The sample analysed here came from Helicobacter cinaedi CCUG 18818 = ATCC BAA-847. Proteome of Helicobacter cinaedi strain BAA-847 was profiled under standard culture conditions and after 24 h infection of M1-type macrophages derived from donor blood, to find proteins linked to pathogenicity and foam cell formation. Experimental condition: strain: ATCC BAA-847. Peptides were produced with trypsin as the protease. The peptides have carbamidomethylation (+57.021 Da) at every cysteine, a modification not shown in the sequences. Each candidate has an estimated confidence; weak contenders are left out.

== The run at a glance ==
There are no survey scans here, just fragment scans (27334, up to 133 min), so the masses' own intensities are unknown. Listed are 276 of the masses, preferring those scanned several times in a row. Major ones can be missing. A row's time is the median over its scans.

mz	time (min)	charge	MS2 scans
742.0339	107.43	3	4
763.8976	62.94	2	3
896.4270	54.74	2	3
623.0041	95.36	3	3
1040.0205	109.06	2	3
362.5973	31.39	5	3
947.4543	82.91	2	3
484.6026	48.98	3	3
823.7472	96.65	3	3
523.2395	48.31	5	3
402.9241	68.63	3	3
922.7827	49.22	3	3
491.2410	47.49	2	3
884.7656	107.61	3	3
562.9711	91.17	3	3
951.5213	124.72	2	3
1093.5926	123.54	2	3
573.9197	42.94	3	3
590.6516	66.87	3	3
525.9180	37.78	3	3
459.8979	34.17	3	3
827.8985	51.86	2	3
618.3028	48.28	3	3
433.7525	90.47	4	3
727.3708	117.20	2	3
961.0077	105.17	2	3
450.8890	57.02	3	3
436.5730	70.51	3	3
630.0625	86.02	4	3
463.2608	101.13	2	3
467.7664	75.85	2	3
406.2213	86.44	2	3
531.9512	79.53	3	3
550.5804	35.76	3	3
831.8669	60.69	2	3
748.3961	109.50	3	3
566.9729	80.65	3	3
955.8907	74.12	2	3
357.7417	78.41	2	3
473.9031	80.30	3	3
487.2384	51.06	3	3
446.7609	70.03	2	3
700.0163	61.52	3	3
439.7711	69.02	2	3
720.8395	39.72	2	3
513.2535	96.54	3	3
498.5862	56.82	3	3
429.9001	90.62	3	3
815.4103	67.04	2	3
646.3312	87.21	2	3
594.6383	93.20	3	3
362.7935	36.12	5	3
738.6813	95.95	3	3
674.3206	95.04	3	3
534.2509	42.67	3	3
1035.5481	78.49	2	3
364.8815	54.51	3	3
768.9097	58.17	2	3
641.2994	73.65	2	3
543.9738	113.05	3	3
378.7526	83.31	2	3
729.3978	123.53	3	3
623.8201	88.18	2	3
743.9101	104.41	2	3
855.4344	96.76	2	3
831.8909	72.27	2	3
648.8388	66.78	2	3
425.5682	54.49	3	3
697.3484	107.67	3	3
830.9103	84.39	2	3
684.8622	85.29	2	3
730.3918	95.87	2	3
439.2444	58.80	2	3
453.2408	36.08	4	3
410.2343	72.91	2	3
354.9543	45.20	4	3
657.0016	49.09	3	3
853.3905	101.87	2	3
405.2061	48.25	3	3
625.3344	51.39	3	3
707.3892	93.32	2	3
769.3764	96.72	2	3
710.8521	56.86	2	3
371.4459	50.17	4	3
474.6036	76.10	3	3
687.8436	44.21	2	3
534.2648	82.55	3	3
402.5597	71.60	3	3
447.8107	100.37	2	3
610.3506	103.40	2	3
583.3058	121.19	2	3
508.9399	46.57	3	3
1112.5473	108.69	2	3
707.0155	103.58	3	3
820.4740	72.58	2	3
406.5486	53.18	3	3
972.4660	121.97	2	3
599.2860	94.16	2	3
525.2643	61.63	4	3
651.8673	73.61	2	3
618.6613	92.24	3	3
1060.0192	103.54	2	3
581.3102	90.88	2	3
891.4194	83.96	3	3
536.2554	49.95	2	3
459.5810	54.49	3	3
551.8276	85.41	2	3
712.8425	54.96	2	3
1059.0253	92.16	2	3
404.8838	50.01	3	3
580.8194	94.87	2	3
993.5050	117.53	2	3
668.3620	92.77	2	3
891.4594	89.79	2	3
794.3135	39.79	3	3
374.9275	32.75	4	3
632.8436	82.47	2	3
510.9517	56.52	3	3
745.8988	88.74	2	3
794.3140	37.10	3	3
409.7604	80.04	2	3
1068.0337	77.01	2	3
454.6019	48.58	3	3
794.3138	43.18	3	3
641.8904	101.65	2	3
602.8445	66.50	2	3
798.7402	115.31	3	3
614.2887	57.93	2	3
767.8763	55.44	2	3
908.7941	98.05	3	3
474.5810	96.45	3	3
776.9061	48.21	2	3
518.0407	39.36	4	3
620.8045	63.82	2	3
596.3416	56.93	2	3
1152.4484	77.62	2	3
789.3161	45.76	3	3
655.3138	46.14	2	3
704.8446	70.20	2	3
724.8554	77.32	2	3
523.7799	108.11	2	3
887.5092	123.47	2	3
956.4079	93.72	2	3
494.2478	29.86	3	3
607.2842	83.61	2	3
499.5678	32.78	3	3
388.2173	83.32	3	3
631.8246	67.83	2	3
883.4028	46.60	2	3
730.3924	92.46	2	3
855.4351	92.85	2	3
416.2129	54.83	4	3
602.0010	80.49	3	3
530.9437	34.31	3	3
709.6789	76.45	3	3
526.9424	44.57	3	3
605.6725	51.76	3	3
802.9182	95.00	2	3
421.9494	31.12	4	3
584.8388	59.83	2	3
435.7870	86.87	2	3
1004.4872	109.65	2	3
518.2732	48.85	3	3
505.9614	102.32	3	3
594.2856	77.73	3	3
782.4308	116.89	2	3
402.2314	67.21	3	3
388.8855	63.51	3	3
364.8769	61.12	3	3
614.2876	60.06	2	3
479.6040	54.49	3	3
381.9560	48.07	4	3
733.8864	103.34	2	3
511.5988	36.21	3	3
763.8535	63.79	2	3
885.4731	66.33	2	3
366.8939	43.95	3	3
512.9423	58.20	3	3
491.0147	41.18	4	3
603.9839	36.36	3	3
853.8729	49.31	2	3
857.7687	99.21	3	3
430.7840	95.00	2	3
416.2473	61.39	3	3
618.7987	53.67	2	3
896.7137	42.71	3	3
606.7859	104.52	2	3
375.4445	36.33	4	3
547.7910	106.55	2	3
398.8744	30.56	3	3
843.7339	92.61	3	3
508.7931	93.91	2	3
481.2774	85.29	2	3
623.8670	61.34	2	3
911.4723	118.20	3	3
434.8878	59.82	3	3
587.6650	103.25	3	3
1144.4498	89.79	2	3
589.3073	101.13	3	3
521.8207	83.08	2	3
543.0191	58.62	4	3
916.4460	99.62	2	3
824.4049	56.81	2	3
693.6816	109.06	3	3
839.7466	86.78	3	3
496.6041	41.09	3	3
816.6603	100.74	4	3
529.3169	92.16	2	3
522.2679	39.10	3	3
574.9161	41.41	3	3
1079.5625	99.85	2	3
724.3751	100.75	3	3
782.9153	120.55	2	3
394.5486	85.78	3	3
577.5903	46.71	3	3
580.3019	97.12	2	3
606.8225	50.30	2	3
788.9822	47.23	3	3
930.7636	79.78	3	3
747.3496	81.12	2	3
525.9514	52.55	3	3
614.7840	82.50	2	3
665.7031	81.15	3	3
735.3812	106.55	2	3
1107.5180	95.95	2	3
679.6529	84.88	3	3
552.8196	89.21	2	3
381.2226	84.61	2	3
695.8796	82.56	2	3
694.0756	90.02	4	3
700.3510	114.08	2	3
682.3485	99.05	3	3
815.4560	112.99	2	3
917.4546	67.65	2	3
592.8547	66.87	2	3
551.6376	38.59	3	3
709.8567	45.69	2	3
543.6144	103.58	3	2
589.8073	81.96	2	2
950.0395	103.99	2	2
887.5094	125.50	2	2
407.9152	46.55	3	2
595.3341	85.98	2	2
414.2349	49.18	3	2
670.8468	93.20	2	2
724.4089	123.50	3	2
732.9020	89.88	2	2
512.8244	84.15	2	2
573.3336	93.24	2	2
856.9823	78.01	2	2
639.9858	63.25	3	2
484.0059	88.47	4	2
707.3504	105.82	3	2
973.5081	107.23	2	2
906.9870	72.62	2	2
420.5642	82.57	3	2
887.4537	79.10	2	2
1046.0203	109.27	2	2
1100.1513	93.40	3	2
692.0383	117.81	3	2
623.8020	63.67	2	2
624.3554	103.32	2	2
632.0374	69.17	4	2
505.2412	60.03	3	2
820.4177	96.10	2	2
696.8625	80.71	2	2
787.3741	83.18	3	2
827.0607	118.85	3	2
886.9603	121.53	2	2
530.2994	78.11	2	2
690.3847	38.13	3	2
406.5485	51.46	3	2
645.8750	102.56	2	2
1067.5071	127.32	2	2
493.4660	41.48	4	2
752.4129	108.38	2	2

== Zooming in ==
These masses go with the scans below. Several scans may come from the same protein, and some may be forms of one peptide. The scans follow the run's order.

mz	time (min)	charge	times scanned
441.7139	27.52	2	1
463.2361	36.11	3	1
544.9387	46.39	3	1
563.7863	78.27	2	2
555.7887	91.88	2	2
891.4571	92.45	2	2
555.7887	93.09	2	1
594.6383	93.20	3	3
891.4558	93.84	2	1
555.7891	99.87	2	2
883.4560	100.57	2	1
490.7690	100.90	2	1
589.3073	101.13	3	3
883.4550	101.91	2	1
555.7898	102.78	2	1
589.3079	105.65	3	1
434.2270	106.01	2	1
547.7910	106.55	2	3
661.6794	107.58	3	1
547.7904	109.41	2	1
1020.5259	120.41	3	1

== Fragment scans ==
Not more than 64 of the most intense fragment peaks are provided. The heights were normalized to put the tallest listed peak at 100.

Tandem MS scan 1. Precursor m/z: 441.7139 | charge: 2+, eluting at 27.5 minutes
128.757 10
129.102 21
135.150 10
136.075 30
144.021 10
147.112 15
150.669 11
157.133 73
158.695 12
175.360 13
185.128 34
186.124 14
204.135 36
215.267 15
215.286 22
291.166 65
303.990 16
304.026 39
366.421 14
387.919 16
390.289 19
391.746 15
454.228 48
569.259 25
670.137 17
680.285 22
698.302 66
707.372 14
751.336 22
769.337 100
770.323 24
Annotation: y1+ (147.11); y2+ (204.14); y3+ (291.17); y4+ (454.23); y5+ (569.26); y6+ (698.30); y7+ (769.34); b2+ (185.13); y1-H2O+ (129.10); y2-H2O+ (186.12); y6-H2O+ (680.29); y7-H2O+ (751.34); a2+ (157.13); Imm-Y (136.08)
Match: LAEDYSGK, very high
From: Thioredoxin (trxA_2, A0AAI8QGS0)

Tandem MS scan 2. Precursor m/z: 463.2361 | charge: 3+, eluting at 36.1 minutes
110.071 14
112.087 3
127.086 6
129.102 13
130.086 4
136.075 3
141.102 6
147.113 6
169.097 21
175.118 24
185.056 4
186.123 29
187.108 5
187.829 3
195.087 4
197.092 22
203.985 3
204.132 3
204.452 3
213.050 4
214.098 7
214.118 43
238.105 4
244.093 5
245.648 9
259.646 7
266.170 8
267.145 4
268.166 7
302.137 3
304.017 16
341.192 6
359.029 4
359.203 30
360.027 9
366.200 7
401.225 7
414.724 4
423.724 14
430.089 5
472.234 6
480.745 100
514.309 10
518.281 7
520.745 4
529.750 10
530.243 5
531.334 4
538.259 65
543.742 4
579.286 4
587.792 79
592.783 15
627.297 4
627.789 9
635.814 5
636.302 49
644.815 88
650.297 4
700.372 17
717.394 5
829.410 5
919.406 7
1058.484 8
Annotation: y1+ (175.12); y4+ (531.33); y4++ (266.17); y6+ (717.39); y6++ (359.20); y7++ (423.72); y8++ (480.75); y9++ (538.26); y10++ (587.79); y11++ (644.82); b2+ (214.12); y3-NH3+ (401.23); y4-NH3+ (514.31); y6-NH3+ (700.37); y7-NH3+ (829.41); y8-NH3++ (472.23); y9-NH3+ (1058.48); y9-NH3++ (529.75); y11-H2O++ (635.81); y11-NH3++ (636.30); b2-NH3+ (197.09); a2+ (186.12); NE internal (244.09); Imm-R-NH3 (112.09)
Match: VNVDNEGELSRR, very high
From: Thioredoxin (trxA_2, A0AAI8QGS0)

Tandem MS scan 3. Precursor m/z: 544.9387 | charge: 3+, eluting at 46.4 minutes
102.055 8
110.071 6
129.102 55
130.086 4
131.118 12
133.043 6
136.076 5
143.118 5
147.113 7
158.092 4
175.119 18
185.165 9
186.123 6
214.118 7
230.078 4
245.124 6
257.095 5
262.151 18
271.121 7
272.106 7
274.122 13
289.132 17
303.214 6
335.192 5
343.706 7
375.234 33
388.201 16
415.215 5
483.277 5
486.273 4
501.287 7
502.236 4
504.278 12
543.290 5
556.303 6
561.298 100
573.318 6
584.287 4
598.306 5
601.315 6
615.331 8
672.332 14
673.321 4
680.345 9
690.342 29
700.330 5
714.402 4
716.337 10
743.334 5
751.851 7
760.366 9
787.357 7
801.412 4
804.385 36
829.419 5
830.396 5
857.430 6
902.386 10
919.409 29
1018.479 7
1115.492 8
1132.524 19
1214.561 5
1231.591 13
Annotation: y1+ (175.12); y2+ (262.15); y3+ (375.23); y4+ (504.28); y5+ (561.30); y6+ (690.34); y7+ (804.39); y8+ (919.41); y9+ (1018.48); y10+ (1132.52); y11+ (1231.59); y12++ (680.35); y13++ (760.37); b2+ (274.12); b4+ (501.29); b5+ (615.33); b6+ (714.40); b7+ (829.42); b7++ (415.22); y1-NH3+ (158.09); y2-NH3+ (245.12); y5-H2O+ (543.29); y6-H2O+ (672.33); y6-NH3+ (673.32); y7-NH3+ (787.36); y8-NH3+ (902.39); y10-NH3+ (1115.49); y11-NH3+ (1214.56); y13-NH3++ (751.85); b4-H2O+ (483.28); b5-NH3+ (598.31); VN-CO internal (186.12); VN internal (214.12); DN internal (230.08); CK internal (289.13); CKV internal (388.20); Imm-E (102.06); Imm-C(cam) (133.04)
Match: ICKVNVDNEGELSR, very high
From: Thioredoxin (trxA_2, A0AAI8QGS0)

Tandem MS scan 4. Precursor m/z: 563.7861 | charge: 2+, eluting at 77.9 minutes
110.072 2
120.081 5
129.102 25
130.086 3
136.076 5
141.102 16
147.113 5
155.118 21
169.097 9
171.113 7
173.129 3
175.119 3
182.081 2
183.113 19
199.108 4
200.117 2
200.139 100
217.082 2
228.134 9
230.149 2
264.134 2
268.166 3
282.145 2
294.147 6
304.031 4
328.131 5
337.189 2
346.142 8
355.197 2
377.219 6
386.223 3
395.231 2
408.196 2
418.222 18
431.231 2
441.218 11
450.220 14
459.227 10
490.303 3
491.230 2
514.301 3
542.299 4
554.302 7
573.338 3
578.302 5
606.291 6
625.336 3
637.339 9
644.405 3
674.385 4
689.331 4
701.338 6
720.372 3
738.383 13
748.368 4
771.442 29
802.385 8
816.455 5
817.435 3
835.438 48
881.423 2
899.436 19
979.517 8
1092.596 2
Annotation: y1+ (147.11); y2+ (294.15); y3+ (441.22); y4+ (554.30); y5+ (701.34); y6+ (802.39); y7+ (899.44); y7++ (450.22); b2+ (228.13); y1-H2O+ (129.10); y1-NH3+ (130.09); y2-CH4SO+ (230.15); y3-CH4SO+ (377.22); y4-CH4SO+ (490.30); y5-CH4SO+ (637.34); y6-CH4SO+ (738.38); y7-CH4SO+ (835.44); y7-H2O+ (881.42); y7-CH4SO++ (418.22); a2+ (200.14); PTM[+15.9949]-H2O internal (328.13); PTM[+15.9949] internal (346.14); M[+15.9949]LF internal (408.20); IPTM[+15.9949] internal (459.23); Imm-F (120.08)
Match: NIPTM[+15.9949]LFM[+15.9949]K, very high
From: Thioredoxin (trxA_2, A0AAI8QGS0)

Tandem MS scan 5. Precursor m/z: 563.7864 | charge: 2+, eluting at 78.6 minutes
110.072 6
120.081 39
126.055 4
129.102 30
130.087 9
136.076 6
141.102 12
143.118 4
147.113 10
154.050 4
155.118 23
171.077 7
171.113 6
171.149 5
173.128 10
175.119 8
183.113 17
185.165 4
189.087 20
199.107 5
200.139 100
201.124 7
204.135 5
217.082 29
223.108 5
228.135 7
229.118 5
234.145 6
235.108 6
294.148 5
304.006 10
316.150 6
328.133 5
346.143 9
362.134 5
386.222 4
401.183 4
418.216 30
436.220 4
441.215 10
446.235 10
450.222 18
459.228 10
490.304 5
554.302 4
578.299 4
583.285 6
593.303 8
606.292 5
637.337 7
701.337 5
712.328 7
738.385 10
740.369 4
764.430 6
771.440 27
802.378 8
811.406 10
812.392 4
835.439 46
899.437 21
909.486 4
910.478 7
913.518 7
Same precursor as scan 4. Recurring here: that scan's y1+, y2+, y3+, y4+, y5+, y6+, y7+ and y7++.
Annotation: y1+ (147.11); y2+ (294.15); y3+ (441.22); y4+ (554.30); y5+ (701.34); y6+ (802.38); y7+ (899.44); y7++ (450.22); b2+ (228.14); y1-H2O+ (129.10); y1-NH3+ (130.09); y4-CH4SO+ (490.30); y5-CH4SO+ (637.34); y6-CH4SO+ (738.39); y7-CH4SO+ (835.44); a2+ (200.14); PTM[+15.9949]-H2O internal (328.13); PTM[+15.9949] internal (346.14); IPTM[+15.9949] internal (459.23); PTM[+15.9949]LF internal (606.29); Imm-F (120.08)
Match: NIPTM[+15.9949]LFM[+15.9949]K, very high
From: Thioredoxin (trxA_2, A0AAI8QGS0)
Probable second peptide in the scan: LSDFKETEFFGGQGK/3 at m/z 563.94, with b2+ (201.12); y2+ (204.14); b3+ (316.15); y5+ (446.24); y6+ (593.30); y7+ (740.37)

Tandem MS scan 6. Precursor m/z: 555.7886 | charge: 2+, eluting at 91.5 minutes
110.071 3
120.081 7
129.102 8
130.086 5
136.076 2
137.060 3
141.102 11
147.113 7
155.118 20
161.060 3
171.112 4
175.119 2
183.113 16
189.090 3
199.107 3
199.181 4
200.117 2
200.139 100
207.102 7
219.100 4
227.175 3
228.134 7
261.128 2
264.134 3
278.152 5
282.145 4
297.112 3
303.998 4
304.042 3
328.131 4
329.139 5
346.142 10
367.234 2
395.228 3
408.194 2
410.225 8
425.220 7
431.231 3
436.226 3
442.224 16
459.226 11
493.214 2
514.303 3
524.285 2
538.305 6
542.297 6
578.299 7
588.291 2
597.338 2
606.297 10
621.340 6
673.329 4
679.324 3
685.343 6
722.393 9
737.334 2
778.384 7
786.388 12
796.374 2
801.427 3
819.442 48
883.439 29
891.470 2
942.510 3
Compared with scan 4, the neutral mass is about 16.00 Da lighter. The peaks in common include scan 4's b2+ and y1+. Moved by the same mass: scan 4's y2+ to 278.15, y3+ to 425.22, y4+ to 538.31, y5+ to 685.34, y6+ to 786.39.
Annotation: y1+ (147.11); y2+ (278.15); y3+ (425.22); y4+ (538.31); y5+ (685.34); y6+ (786.39); y7+ (883.44); y7++ (442.22); b2+ (228.13); y1-H2O+ (129.10); y1-NH3+ (130.09); y2-NH3+ (261.13); y3-NH3+ (408.19); y5-CH4SO+ (621.34); y6-CH4SO+ (722.39); y7-CH4SO+ (819.44); y7-CH4SO++ (410.23); a2+ (200.14); PT-CO internal (171.11); PT internal (199.11); PTM[+15.9949]-H2O internal (328.13); PTM[+15.9949] internal (346.14); IPTM[+15.9949] internal (459.23); PTM[+15.9949]LF internal (606.30); PTM[+15.9949]LFM internal (737.33); Imm-F (120.08)
Match: NIPTM[+15.9949]LFMK, very high
From: Thioredoxin (trxA_2, A0AAI8QGS0)

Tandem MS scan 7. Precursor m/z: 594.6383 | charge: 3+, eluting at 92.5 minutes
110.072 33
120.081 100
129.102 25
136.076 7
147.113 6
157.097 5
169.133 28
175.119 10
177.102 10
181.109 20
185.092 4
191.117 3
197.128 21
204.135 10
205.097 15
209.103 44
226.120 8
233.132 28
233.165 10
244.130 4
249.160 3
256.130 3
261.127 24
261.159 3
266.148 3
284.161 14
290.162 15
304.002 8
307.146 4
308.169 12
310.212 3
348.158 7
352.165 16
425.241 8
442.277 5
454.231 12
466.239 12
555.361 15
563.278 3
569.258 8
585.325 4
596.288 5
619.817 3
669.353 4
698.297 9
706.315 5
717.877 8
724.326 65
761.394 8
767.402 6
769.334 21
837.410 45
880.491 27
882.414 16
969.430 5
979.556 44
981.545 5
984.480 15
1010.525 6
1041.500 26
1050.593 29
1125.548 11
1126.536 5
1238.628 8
Compared with scan 1, the neutral mass is about 899.48 Da heavier. Recurring here: scan 1's y1+, y2+, y4+, y5+, y6+ and y7+.
Annotation: y1+ (147.11); y2+ (204.14); y4+ (454.23); y5+ (569.26); y6+ (698.30); y7+ (769.33); y8+ (882.41); y9+ (1010.53); y10+ (1125.55); y10++ (563.28); y11+ (1238.63); y11++ (619.82); y12++ (669.35); y13++ (717.88); y14++ (761.39); b2+ (261.13); b3+ (348.16); y1-H2O+ (129.10); b2-CH4SO+ (197.13); b3-CH4SO+ (284.16); a2+ (233.13); PVI internal (310.21); PVID internal (425.24); Imm-Y (136.08)
Match: M[+15.9949]LSPVIDKLAEDYSGK, very high
From: Thioredoxin (trxA_2, A0AAI8QGS0)
Probable second peptide in the scan: FGFLEEYQR/2 at m/z 594.79, with y1+ (175.12); b2+ (205.10); b3+ (352.17); y3+ (466.24); y5+ (724.33); y6+ (837.41); y7+ (984.48); y8+ (1041.50)

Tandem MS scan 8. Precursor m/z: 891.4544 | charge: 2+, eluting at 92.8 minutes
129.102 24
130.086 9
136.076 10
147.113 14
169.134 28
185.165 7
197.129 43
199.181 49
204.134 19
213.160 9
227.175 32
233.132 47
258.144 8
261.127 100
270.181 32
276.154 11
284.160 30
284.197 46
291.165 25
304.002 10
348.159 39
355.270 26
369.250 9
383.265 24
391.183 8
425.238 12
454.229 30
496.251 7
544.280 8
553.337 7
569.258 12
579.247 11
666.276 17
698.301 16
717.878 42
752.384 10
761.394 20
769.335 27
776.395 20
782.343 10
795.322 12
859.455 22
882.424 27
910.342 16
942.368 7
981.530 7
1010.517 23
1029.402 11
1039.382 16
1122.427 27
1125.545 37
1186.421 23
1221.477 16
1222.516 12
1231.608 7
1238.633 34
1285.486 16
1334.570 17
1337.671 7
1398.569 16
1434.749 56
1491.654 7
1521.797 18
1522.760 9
Same neutral mass as scan 7, in a different charge state and at about the same time. Shared peaks include that scan's y6+, y7+, y8+, y9+, y10+, y11+, y13++ and y14++.
Annotation: y1+ (147.11); y2+ (204.13); y3+ (291.17); y4+ (454.23); y5+ (569.26); y6+ (698.30); y7+ (769.34); y8+ (882.42); y9+ (1010.52); y10+ (1125.55); y11+ (1238.63); y13+ (1434.75); y13++ (717.88); y14++ (761.39); b2+ (261.13); b3+ (348.16); b5+ (544.28); y1-H2O+ (129.10); y1-NH3+ (130.09); y14-H2O++ (752.38); b2-CH4SO+ (197.13); b3-CH4SO+ (284.16); a2+ (233.13); precursor-CH4SO++ (859.46); VI-CO internal (185.17); VI internal (213.16); PVID internal (425.24); PVIDK internal (553.34); Imm-Y (136.08)
Match: M[+15.9949]LSPVIDKLAEDYSGK, very high
From: Thioredoxin (trxA_2, A0AAI8QGS0)
Probable second peptide in the scan: LIGVLVM[+15.9949]EDESGMDEK/2 at m/z 890.92, with b2+ (227.18); y2+ (276.15); b3+ (284.20); b4+ (383.27); y3+ (391.18); y5+ (579.25); y6+ (666.28); y7+ (795.32); y8+ (910.34); y10+ (1186.42); y11+ (1285.49); y12+ (1398.57)

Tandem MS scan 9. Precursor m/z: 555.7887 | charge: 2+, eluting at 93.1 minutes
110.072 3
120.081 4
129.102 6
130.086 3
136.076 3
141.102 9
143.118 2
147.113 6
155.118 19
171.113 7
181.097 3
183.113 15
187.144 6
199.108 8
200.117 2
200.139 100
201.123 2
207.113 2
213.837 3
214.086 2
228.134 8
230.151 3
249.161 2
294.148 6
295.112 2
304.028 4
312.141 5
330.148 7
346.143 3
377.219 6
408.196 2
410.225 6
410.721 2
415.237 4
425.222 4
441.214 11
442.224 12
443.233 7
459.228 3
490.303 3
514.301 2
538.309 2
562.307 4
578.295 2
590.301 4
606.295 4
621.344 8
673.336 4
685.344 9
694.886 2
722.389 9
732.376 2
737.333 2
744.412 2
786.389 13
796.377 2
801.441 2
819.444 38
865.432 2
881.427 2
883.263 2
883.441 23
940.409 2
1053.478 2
The same precursor as scan 6, but 2 min later. A modification may sit on another residue here, which would move the fragments between the two sites. The peaks in common include scan 6's b2+, y1+, y5+, y6+, y7+ and y7++.
Annotation: y1+ (147.11); y2+ (294.15); y3+ (441.21); y5+ (685.34); y6+ (786.39); y7+ (883.44); y7++ (442.22); b2+ (228.13); y1-H2O+ (129.10); y1-NH3+ (130.09); y2-CH4SO+ (230.15); y3-CH4SO+ (377.22); y4-CH4SO+ (490.30); y5-CH4SO+ (621.34); y6-CH4SO+ (722.39); y7-CH4SO+ (819.44); y7-H2O+ (865.43); y7-CH4SO++ (410.23); a2+ (200.14); PT-CO internal (171.11); PT-H2O internal (181.10); PT internal (199.11); FM[+15.9949] internal (295.11); PTM internal (330.15); LFM[+15.9949] internal (408.20); IPTM internal (443.23); PTMLF internal (590.30); PTMLFM[+15.9949] internal (737.33); Imm-F (120.08)
Match: NIPTMLFM[+15.9949]K, moderate or NIPTM[+15.9949]LFMK, very low
From: Thioredoxin (trxA_2, A0AAI8QGS0)

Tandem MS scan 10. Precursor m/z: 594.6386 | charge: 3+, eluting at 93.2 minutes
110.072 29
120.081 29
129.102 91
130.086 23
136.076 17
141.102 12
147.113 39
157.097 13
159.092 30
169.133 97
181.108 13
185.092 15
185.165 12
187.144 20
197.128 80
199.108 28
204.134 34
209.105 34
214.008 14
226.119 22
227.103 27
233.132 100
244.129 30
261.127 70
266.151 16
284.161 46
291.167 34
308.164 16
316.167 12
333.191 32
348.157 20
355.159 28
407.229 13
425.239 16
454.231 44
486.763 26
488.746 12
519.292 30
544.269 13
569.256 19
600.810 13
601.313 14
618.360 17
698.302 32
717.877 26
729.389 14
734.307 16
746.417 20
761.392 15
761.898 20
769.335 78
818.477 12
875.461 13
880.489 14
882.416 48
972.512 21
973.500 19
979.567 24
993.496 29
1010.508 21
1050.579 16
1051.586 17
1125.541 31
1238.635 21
The same neutral mass as scan 8, in a different charge state and at about the same time. The peaks in common include that scan's y6+, y7+, y8+, y9+, y10+, y11+, y13++ and y14++.
Annotation: y1+ (147.11); y2+ (204.13); y3+ (291.17); y4+ (454.23); y5+ (569.26); y6+ (698.30); y7+ (769.34); y8+ (882.42); y9+ (1010.51); y10+ (1125.54); y11+ (1238.64); y13++ (717.88); y14++ (761.39); b2+ (261.13); b3+ (348.16); y1-H2O+ (129.10); y1-NH3+ (130.09); y9-NH3+ (993.50); b2-CH4SO+ (197.13); b3-CH4SO+ (284.16); a2+ (233.13); PVID internal (425.24); Imm-Y (136.08); y14++ isotope (761.90)
Match: M[+15.9949]LSPVIDKLAEDYSGK, very high
From: Thioredoxin (trxA_2, A0AAI8QGS0)
Probable second peptide in the scan: KDDTSKTEVITLAPEQVSVWK/4 at m/z 594.32, with b2+ (244.13); y2+ (333.19); y4+ (519.29); y5+ (618.36); y6+ (746.42); y7+ (875.46); y8+ (972.51)

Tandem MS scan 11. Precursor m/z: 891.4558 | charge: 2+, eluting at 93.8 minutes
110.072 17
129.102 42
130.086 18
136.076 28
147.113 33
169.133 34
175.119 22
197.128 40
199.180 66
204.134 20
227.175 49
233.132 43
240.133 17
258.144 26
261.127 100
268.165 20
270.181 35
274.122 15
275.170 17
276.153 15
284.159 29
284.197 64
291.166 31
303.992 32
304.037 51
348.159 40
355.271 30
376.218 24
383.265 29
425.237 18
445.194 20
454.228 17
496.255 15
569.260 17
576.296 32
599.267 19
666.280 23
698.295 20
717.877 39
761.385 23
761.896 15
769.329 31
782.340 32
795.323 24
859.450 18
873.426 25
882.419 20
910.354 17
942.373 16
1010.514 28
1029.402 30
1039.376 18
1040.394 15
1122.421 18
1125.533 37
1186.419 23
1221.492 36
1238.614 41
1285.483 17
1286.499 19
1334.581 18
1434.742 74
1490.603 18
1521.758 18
Same precursor as scan 8. The peaks in common include scan 8's y7+, y8+, y9+, y10+, y11+, y13+, y13++ and y14++.
Annotation: y1+ (147.11); y2+ (204.13); y3+ (291.17); y4+ (454.23); y5+ (569.26); y6+ (698.30); y7+ (769.33); y8+ (882.42); y9+ (1010.51); y10+ (1125.53); y11+ (1238.61); y13+ (1434.74); y13++ (717.88); y14+ (1521.76); y14++ (761.39); b2+ (261.13); b3+ (348.16); y1-H2O+ (129.10); y1-NH3+ (130.09); b2-CH4SO+ (197.13); b3-CH4SO+ (284.16); a2+ (233.13); precursor-CH4SO++ (859.45); PVID internal (425.24); Imm-Y (136.08)
Match: M[+15.9949]LSPVIDKLAEDYSGK, very high
From: Thioredoxin (trxA_2, A0AAI8QGS0)

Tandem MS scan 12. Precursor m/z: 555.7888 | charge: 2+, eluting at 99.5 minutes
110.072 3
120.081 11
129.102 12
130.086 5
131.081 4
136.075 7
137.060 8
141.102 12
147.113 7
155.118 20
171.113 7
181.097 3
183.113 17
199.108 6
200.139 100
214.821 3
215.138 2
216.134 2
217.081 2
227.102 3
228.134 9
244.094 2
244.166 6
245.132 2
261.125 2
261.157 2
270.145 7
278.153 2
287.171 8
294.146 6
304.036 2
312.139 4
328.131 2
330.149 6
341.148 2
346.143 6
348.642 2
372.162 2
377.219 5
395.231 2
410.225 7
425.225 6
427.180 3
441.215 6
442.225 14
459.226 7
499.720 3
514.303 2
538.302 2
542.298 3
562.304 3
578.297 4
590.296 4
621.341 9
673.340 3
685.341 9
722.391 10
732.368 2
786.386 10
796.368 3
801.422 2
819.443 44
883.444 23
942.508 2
The same precursor as scan 6, but 8 min later. Shared peaks include scan 6's y1+, y2+, y3+, y4+, y5+, y6+, y7+ and y7++.
Annotation: y1+ (147.11); y2+ (278.15); y3+ (425.23); y4+ (538.30); y5+ (685.34); y6+ (786.39); y7+ (883.44); y7++ (442.23); b2+ (228.13); y1-H2O+ (129.10); y1-NH3+ (130.09); y2-NH3+ (261.13); y5-CH4SO+ (621.34); y6-CH4SO+ (722.39); y7-CH4SO+ (819.44); y7-CH4SO++ (410.23); a2+ (200.14); PT-CO internal (171.11); PT-H2O internal (181.10); PT internal (199.11); LF internal (261.16); PTM[+15.9949]-H2O internal (328.13); PTM[+15.9949] internal (346.14); IPTM[+15.9949] internal (459.23); Imm-F (120.08)
Match: NIPTM[+15.9949]LFMK, high or NIPTMLFM[+15.9949]K, very low
From: Thioredoxin (trxA_2, A0AAI8QGS0)

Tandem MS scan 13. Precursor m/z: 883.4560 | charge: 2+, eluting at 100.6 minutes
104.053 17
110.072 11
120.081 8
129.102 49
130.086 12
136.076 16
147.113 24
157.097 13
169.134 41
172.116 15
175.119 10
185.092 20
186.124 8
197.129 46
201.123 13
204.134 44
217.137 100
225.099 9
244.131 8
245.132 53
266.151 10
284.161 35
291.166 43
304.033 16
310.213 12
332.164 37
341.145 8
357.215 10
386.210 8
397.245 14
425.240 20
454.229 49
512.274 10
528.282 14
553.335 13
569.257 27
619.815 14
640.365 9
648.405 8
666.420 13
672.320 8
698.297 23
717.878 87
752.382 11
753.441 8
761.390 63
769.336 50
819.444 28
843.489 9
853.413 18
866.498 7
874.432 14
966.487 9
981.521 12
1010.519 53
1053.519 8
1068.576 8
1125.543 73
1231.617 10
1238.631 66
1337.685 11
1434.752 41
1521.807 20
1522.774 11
Relative to scan 7, the neutral mass is about 16.00 Da lighter. Recurring here: that scan's y6+, y7+, y9+, y10+, y11+, y11++, y13++ and y14++. Shifted by that mass: that scan's b2+ to 245.13, b3+ to 332.16.
Annotation: y1+ (147.11); y2+ (204.13); y3+ (291.17); y4+ (454.23); y5+ (569.26); y6+ (698.30); y7+ (769.34); y9+ (1010.52); y10+ (1125.54); y11+ (1238.63); y11++ (619.82); y12+ (1337.69); y13+ (1434.75); y13++ (717.88); y14++ (761.39); b2+ (245.13); b3+ (332.16); b5+ (528.28); y1-H2O+ (129.10); y1-NH3+ (130.09); y2-H2O+ (186.12); y14-H2O++ (752.38); a2+ (217.14); SP-CO internal (157.10); PV-CO internal (169.13); SP internal (185.09); PV internal (197.13); LS internal (201.12); DK internal (244.13); SPV-H2O internal (266.15); SPV internal (284.16); PVI internal (310.21); IDK internal (357.22); LSPV internal (397.25); PVID internal (425.24); PVIDK internal (553.34); PVIDKL internal (666.42); Imm-M (104.05); Imm-Y (136.08)
Match: MLSPVIDKLAEDYSGK, very high
From: Thioredoxin (trxA_2, A0AAI8QGS0)

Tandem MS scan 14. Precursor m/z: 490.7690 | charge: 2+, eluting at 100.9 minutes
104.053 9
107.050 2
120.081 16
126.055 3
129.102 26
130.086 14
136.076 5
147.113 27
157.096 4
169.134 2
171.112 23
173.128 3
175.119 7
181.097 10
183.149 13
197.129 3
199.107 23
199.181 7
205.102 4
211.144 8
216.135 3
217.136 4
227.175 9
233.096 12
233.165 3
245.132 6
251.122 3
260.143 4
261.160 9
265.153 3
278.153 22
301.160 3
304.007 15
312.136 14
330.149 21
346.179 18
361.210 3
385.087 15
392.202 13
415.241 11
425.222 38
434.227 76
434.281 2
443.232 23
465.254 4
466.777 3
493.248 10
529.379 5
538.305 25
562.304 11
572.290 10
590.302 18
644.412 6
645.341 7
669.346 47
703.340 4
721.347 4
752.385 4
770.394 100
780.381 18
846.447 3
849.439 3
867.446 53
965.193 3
Against scan 6, the neutral mass is about 130.04 Da lighter. The peaks in common include scan 6's y1+, y2+, y3+ and y4+.
Annotation: y1+ (147.11); y2+ (278.15); y3+ (425.22); y4+ (538.31); y5+ (669.35); y6+ (770.39); y7+ (867.45); y7++ (434.23); b2+ (211.14); b4+ (443.23); y1-H2O+ (129.10); y1-NH3+ (130.09); y2-H2O+ (260.14); y6-H2O+ (752.39); y7-H2O+ (849.44); a2+ (183.15); a4+ (415.24); PT-CO internal (171.11); PT-H2O internal (181.10); PT internal (199.11); TM-CO internal (205.10); ML-CO internal (217.14); TM internal (233.10); LF-CO internal (233.17); ML internal (245.13); LF internal (261.16); PTM-H2O internal (312.14); PTM internal (330.15); TML internal (346.18); MLF internal (392.20); TMLF internal (493.25); PTMLF internal (590.30); Imm-M (104.05); Imm-F (120.08)
Match: IPTMLFMK, very high
From: Thioredoxin (trxA_2, A0AAI8QGS0)

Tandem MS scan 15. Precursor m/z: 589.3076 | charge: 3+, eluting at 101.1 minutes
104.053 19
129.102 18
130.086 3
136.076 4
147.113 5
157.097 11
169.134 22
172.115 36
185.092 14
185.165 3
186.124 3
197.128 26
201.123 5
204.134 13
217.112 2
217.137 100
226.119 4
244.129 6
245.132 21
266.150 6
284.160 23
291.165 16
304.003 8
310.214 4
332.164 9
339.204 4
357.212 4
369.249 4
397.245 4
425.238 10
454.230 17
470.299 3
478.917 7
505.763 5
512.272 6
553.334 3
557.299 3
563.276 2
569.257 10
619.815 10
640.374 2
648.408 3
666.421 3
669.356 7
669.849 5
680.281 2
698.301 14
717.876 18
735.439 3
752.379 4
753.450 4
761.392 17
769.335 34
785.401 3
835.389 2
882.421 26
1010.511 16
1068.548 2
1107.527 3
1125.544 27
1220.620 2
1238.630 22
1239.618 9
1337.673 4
Same neutral mass as scan 13, in a different charge state. Shared peaks include that scan's y6+, y7+, y9+, y10+, y11+, y11++, y13++ and y14++.
Annotation: y1+ (147.11); y2+ (204.13); y3+ (291.17); y4+ (454.23); y5+ (569.26); y6+ (698.30); y7+ (769.34); y8+ (882.42); y9+ (1010.51); y9++ (505.76); y10+ (1125.54); y10++ (563.28); y11+ (1238.63); y11++ (619.82); y12++ (669.36); y13++ (717.88); y13+++ (478.92); y14++ (761.39); b2+ (245.13); b3+ (332.16); y1-H2O+ (129.10); y1-NH3+ (130.09); y2-H2O+ (186.12); y6-H2O+ (680.28); y10-H2O+ (1107.53); y11-H2O+ (1220.62); y14-H2O++ (752.38); a2+ (217.14); SP-CO internal (157.10); PV-CO internal (169.13); SP internal (185.09); PV internal (197.13); LS internal (201.12); DK internal (244.13); SPV-H2O internal (266.15); SPV internal (284.16); PVI internal (310.21); IDK internal (357.21); LSPV internal (397.25); PVID internal (425.24); IDKL internal (470.30); PVIDK internal (553.33); PVIDKL internal (666.42); Imm-M (104.05); Imm-Y (136.08)
Match: MLSPVIDKLAEDYSGK, very high
From: Thioredoxin (trxA_2, A0AAI8QGS0)

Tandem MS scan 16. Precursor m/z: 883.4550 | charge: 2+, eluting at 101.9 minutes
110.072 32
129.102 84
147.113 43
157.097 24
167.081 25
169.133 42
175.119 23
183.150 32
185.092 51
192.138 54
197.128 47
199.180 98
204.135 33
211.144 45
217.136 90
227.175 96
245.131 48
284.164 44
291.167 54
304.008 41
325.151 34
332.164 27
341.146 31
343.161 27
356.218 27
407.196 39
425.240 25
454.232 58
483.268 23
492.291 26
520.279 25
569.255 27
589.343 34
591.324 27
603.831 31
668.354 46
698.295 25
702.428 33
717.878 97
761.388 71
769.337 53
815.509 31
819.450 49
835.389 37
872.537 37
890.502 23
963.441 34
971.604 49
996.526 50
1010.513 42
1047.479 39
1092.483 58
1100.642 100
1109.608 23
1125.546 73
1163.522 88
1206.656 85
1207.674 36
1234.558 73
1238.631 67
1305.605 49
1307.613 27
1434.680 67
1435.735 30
The same precursor as scan 13. The peaks in common include that scan's y5+, y6+, y7+, y9+, y10+, y11+, y13++ and y14++.
Annotation: y1+ (147.11); y2+ (204.14); y3+ (291.17); y4+ (454.23); y5+ (569.26); y6+ (698.30); y7+ (769.34); y9+ (1010.51); y10+ (1125.55); y11+ (1238.63); y13++ (717.88); y14++ (761.39); b2+ (245.13); b3+ (332.16); y1-H2O+ (129.10); a2+ (217.14); PVID internal (425.24)
Match: MLSPVIDKLAEDYSGK, very high
From: Thioredoxin (trxA_2, A0AAI8QGS0)

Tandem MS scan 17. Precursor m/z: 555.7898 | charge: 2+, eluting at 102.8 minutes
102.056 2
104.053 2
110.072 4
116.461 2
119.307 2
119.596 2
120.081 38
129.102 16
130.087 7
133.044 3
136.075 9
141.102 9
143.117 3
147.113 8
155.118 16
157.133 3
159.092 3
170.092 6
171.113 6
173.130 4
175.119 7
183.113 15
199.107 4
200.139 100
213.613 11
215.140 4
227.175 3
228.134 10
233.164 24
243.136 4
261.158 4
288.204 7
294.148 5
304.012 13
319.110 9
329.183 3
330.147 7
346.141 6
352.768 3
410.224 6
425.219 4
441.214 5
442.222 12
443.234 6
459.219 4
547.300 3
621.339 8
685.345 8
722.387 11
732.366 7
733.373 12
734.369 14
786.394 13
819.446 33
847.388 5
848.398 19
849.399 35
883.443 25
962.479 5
Same precursor as scan 12, but 3 min later. A modification may sit on another residue here, which would move the fragments between the two sites. Shared peaks include scan 12's b2+, y1+, y5+, y6+, y7+ and y7++.
Annotation: y1+ (147.11); y2+ (294.15); y3+ (441.21); y5+ (685.35); y6+ (786.39); y7+ (883.44); y7++ (442.22); b2+ (228.13); y1-H2O+ (129.10); y1-NH3+ (130.09); y5-CH4SO+ (621.34); y6-CH4SO+ (722.39); y7-CH4SO+ (819.45); y7-CH4SO++ (410.22); a2+ (200.14); PTM internal (330.15); IPTM internal (443.23); Imm-M (104.05); Imm-F (120.08)
Match: NIPTMLFM[+15.9949]K, high
From: Thioredoxin (trxA_2, A0AAI8QGS0)

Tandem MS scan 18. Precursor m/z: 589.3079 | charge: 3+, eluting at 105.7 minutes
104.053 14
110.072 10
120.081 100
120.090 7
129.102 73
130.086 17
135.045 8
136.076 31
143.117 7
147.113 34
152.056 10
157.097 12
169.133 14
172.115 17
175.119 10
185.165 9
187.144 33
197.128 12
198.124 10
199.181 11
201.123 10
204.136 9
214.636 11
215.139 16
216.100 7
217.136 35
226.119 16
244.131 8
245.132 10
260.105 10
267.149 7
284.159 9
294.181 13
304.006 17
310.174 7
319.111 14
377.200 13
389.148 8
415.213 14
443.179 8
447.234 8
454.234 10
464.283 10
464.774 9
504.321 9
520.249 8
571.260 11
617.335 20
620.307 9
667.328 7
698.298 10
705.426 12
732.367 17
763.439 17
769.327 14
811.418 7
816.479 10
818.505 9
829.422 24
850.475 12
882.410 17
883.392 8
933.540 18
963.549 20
Same precursor as scan 15, but 5 min later. Recurring here: scan 15's b2+, y1+, y2+, y4+, y6+, y7+ and y8+.
Annotation: y1+ (147.11); y2+ (204.14); y4+ (454.23); y6+ (698.30); y7+ (769.33); y8+ (882.41); b2+ (245.13); y1-H2O+ (129.10); y1-NH3+ (130.09); a2+ (217.14); SPV internal (284.16); Imm-M (104.05); Imm-Y (136.08)
Match: MLSPVIDKLAEDYSGK, high
From: Thioredoxin (trxA_2, A0AAI8QGS0)

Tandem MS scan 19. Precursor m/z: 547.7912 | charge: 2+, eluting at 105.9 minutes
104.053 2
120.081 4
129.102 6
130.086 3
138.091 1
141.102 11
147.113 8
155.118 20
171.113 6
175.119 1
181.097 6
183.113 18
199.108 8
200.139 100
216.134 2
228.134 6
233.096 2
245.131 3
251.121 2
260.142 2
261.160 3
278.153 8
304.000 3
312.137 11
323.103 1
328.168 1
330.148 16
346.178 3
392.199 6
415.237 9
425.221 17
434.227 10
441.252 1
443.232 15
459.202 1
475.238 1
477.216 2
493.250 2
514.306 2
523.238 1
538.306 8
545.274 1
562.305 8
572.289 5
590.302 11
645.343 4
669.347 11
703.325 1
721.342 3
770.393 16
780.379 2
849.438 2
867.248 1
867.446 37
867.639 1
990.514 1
Compared with scan 6, the neutral mass is about 15.99 Da lighter. Recurring here: scan 6's b2+, y1+, y2+, y3+ and y4+. Moved by the same mass, divided by the ion's charge: that scan's y5+ to 669.35, y6+ to 770.39, y7+ to 867.45, y7++ to 434.23.
Annotation: y1+ (147.11); y2+ (278.15); y3+ (425.22); y4+ (538.31); y5+ (669.35); y6+ (770.39); y7+ (867.45); y7++ (434.23); b2+ (228.13); y1-H2O+ (129.10); y1-NH3+ (130.09); y2-H2O+ (260.14); y7-H2O+ (849.44); a2+ (200.14); PT-CO internal (171.11); PT-H2O internal (181.10); PT internal (199.11); TM internal (233.10); ML internal (245.13); LF internal (261.16); PTM-H2O internal (312.14); TML-H2O internal (328.17); PTM internal (330.15); TML internal (346.18); MLF internal (392.20); IPTM internal (443.23); TMLF internal (493.25); MLFM internal (523.24); PTMLF internal (590.30); PTMLFM internal (721.34); Imm-M (104.05); Imm-F (120.08)
Match: NIPTMLFMK, very high
From: Thioredoxin (trxA_2, A0AAI8QGS0)

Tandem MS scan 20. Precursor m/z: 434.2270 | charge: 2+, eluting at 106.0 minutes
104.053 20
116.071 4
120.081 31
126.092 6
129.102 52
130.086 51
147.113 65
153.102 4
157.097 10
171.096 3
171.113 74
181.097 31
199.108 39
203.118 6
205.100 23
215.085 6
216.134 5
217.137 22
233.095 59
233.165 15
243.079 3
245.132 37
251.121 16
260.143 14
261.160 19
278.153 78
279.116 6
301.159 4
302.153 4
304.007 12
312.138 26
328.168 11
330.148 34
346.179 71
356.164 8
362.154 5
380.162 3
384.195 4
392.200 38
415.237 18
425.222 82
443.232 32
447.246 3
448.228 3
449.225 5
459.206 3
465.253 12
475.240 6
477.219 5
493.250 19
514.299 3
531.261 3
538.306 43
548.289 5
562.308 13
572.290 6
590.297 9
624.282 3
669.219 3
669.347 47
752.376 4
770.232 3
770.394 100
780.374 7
Against scan 14, this peptide measures about 113.08 Da lighter. Recurring here: that scan's y1+, y2+, y3+, y4+, y5+ and y6+. Moved by the same mass: that scan's b4+ to 330.15 (b3+ here).
Annotation: y1+ (147.11); y2+ (278.15); y3+ (425.22); y4+ (538.31); y5+ (669.35); y6+ (770.39); b2+ (199.11); b3+ (330.15); b4+ (443.23); b5+ (590.30); y1-H2O+ (129.10); y1-NH3+ (130.09); y2-H2O+ (260.14); y6-H2O+ (752.38); b2-H2O+ (181.10); b3-H2O+ (312.14); b5-H2O+ (572.29); a2+ (171.11); a3+ (302.15); a4+ (415.24); a5+ (562.31); TM-CO internal (205.10); TM-H2O internal (215.09); ML-CO internal (217.14); TM internal (233.10); LF-CO internal (233.17); ML internal (245.13); FM-CO internal (251.12); LF internal (261.16); FM internal (279.12); TML-H2O internal (328.17); TML internal (346.18); MLF internal (392.20); TMLF internal (493.25); Imm-M (104.05); Imm-F (120.08)
Match: PTMLFMK, very high
From: Thioredoxin (trxA_2, A0AAI8QGS0)

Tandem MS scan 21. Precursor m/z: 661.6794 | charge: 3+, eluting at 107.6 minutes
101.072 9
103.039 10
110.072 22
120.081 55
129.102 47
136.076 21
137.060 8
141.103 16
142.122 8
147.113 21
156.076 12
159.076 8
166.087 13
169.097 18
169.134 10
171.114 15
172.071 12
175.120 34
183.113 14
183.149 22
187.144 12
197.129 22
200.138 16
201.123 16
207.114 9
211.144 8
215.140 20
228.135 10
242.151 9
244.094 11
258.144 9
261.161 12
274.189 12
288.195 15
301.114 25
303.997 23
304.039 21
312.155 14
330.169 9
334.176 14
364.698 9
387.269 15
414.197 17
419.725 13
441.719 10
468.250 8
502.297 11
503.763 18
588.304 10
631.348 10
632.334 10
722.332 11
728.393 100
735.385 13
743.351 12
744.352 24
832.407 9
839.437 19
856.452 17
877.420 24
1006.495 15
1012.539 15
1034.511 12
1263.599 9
Annotation: y1+ (175.12); y3+ (387.27); y4+ (502.30); y5+ (631.35); y6+ (728.39); y6++ (364.70); y7+ (856.45); y9+ (1012.54); y13++ (735.39); b2+ (172.07); b3+ (301.11); b4+ (414.20); y7-NH3+ (839.44); y7-H2O++ (419.73); TGV internal (258.14); Imm-Q (101.07)
Match: NGEIVDQITGVQPEDVIR isolated at M+1, very high
From: Thioredoxin (trxA_2, A0AAI8QGS0)

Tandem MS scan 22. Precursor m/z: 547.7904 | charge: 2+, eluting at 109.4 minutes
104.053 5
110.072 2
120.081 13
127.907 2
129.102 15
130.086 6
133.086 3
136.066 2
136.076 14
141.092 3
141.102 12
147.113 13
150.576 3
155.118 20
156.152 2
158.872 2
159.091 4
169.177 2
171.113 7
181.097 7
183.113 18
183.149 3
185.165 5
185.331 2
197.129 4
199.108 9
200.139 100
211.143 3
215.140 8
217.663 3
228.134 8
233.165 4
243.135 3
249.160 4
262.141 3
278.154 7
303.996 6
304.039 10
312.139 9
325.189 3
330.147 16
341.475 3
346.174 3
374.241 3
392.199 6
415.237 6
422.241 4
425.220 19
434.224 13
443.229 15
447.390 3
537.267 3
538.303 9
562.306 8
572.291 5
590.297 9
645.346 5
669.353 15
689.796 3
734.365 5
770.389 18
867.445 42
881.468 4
The same precursor as scan 19, but 4 min later. The peaks in common include scan 19's y1+, y2+, y3+, y4+, y5+, y6+, y7+ and y7++.
Annotation: y1+ (147.11); y2+ (278.15); y3+ (425.22); y4+ (538.30); y5+ (669.35); y6+ (770.39); y7+ (867.45); y7++ (434.22); b2+ (228.13); b3+ (325.19); y1-H2O+ (129.10); y1-NH3+ (130.09); a2+ (200.14); PT-CO internal (171.11); PT-H2O internal (181.10); IP-CO internal (183.15); PT internal (199.11); IP internal (211.14); PTM-H2O internal (312.14); PTM internal (330.15); MLF internal (392.20); IPTM internal (443.23); PTMLF internal (590.30); Imm-M (104.05); Imm-F (120.08)
Match: NIPTMLFMK, very high
From: Thioredoxin (trxA_2, A0AAI8QGS0)

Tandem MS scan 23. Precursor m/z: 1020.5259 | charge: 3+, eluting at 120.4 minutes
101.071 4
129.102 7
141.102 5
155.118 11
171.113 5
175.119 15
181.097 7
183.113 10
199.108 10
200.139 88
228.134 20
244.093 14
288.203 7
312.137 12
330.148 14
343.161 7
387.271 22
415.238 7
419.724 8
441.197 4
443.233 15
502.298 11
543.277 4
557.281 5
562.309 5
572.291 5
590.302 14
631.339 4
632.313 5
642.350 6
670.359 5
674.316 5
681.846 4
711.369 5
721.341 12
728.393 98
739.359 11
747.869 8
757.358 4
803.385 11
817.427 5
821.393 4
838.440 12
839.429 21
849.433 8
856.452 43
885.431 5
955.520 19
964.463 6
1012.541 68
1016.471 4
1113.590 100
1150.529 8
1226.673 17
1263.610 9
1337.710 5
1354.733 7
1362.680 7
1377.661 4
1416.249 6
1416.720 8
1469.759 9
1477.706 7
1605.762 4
Annotation: y1+ (175.12); y2+ (288.20); y3+ (387.27); y4+ (502.30); y5+ (631.34); y6+ (728.39); y7+ (856.45); y8+ (955.52); y9+ (1012.54); y10+ (1113.59); y11+ (1226.67); y12+ (1354.73); y13+ (1469.76); b2+ (228.13); b5+ (557.28); b6+ (670.36); b7+ (817.43); b12+ (1377.66); y6-NH3+ (711.37); y7-H2O+ (838.44); y7-NH3+ (839.43); y7-H2O++ (419.72); y12-NH3+ (1337.71); a2+ (200.14); PT-CO internal (171.11); PT-H2O internal (181.10); PT internal (199.11); DQ internal (244.09); PTM-H2O internal (312.14); PTM internal (330.15); VDQ internal (343.16); PEDV internal (441.20); IPTM internal (443.23); PTMLF internal (590.30); PTMLFM internal (721.34); Imm-Q (101.07)
Match: NIPTMLFMKN[+0.9840]GEIVDQITGVQPEDVIR isolated at M+1, high
From: Thioredoxin (trxA_2, A0AAI8QGS0)

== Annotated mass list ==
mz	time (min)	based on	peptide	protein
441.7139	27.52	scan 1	LAEDYSGK	Thioredoxin (A0AAI8QGS0)
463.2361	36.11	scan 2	VNVDNEGELSRR	Thioredoxin (A0AAI8QGS0)
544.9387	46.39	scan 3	ICKVNVDNEGELSR	Thioredoxin (A0AAI8QGS0)
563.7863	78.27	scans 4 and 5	NIPTM[+15.9949]LFM[+15.9949]K	Thioredoxin (A0AAI8QGS0)
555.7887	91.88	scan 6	NIPTM[+15.9949]LFMK	Thioredoxin (A0AAI8QGS0)
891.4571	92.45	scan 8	M[+15.9949]LSPVIDKLAEDYSGK	Thioredoxin (A0AAI8QGS0)
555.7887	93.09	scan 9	NIPTMLFM[+15.9949]K (site uncertain)	Thioredoxin (A0AAI8QGS0)
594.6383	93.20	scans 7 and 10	M[+15.9949]LSPVIDKLAEDYSGK	Thioredoxin (A0AAI8QGS0)
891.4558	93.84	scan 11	M[+15.9949]LSPVIDKLAEDYSGK	Thioredoxin (A0AAI8QGS0)
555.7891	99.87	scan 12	NIPTM[+15.9949]LFMK (site uncertain)	Thioredoxin (A0AAI8QGS0)
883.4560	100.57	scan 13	MLSPVIDKLAEDYSGK	Thioredoxin (A0AAI8QGS0)
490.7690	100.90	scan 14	IPTMLFMK	Thioredoxin (A0AAI8QGS0)
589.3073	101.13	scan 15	MLSPVIDKLAEDYSGK	Thioredoxin (A0AAI8QGS0)
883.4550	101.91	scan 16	MLSPVIDKLAEDYSGK	Thioredoxin (A0AAI8QGS0)
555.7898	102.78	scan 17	NIPTMLFM[+15.9949]K	Thioredoxin (A0AAI8QGS0)
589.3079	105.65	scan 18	MLSPVIDKLAEDYSGK	Thioredoxin (A0AAI8QGS0)
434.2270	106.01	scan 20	PTMLFMK	Thioredoxin (A0AAI8QGS0)
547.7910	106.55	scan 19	NIPTMLFMK	Thioredoxin (A0AAI8QGS0)
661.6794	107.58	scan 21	NGEIVDQITGVQPEDVIR isolated at M+1	Thioredoxin (A0AAI8QGS0)
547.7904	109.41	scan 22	NIPTMLFMK	Thioredoxin (A0AAI8QGS0)
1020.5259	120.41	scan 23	NIPTMLFMKN[+0.9840]GEIVDQITGVQPEDVIR isolated at M+1	Thioredoxin (A0AAI8QGS0)

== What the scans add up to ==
- Scans 1, 2, 3, 4, 5, 6, 7, 8, 9, 10, 11, 12, 13, 14, 15, 16, 17, 18, 19, 20, 21, 22 and 23: 9 peptides of Thioredoxin (trxA_2, A0AAI8QGS0). These scans cover residues 35-50, 53-67 and 72-98 of its 105 residues.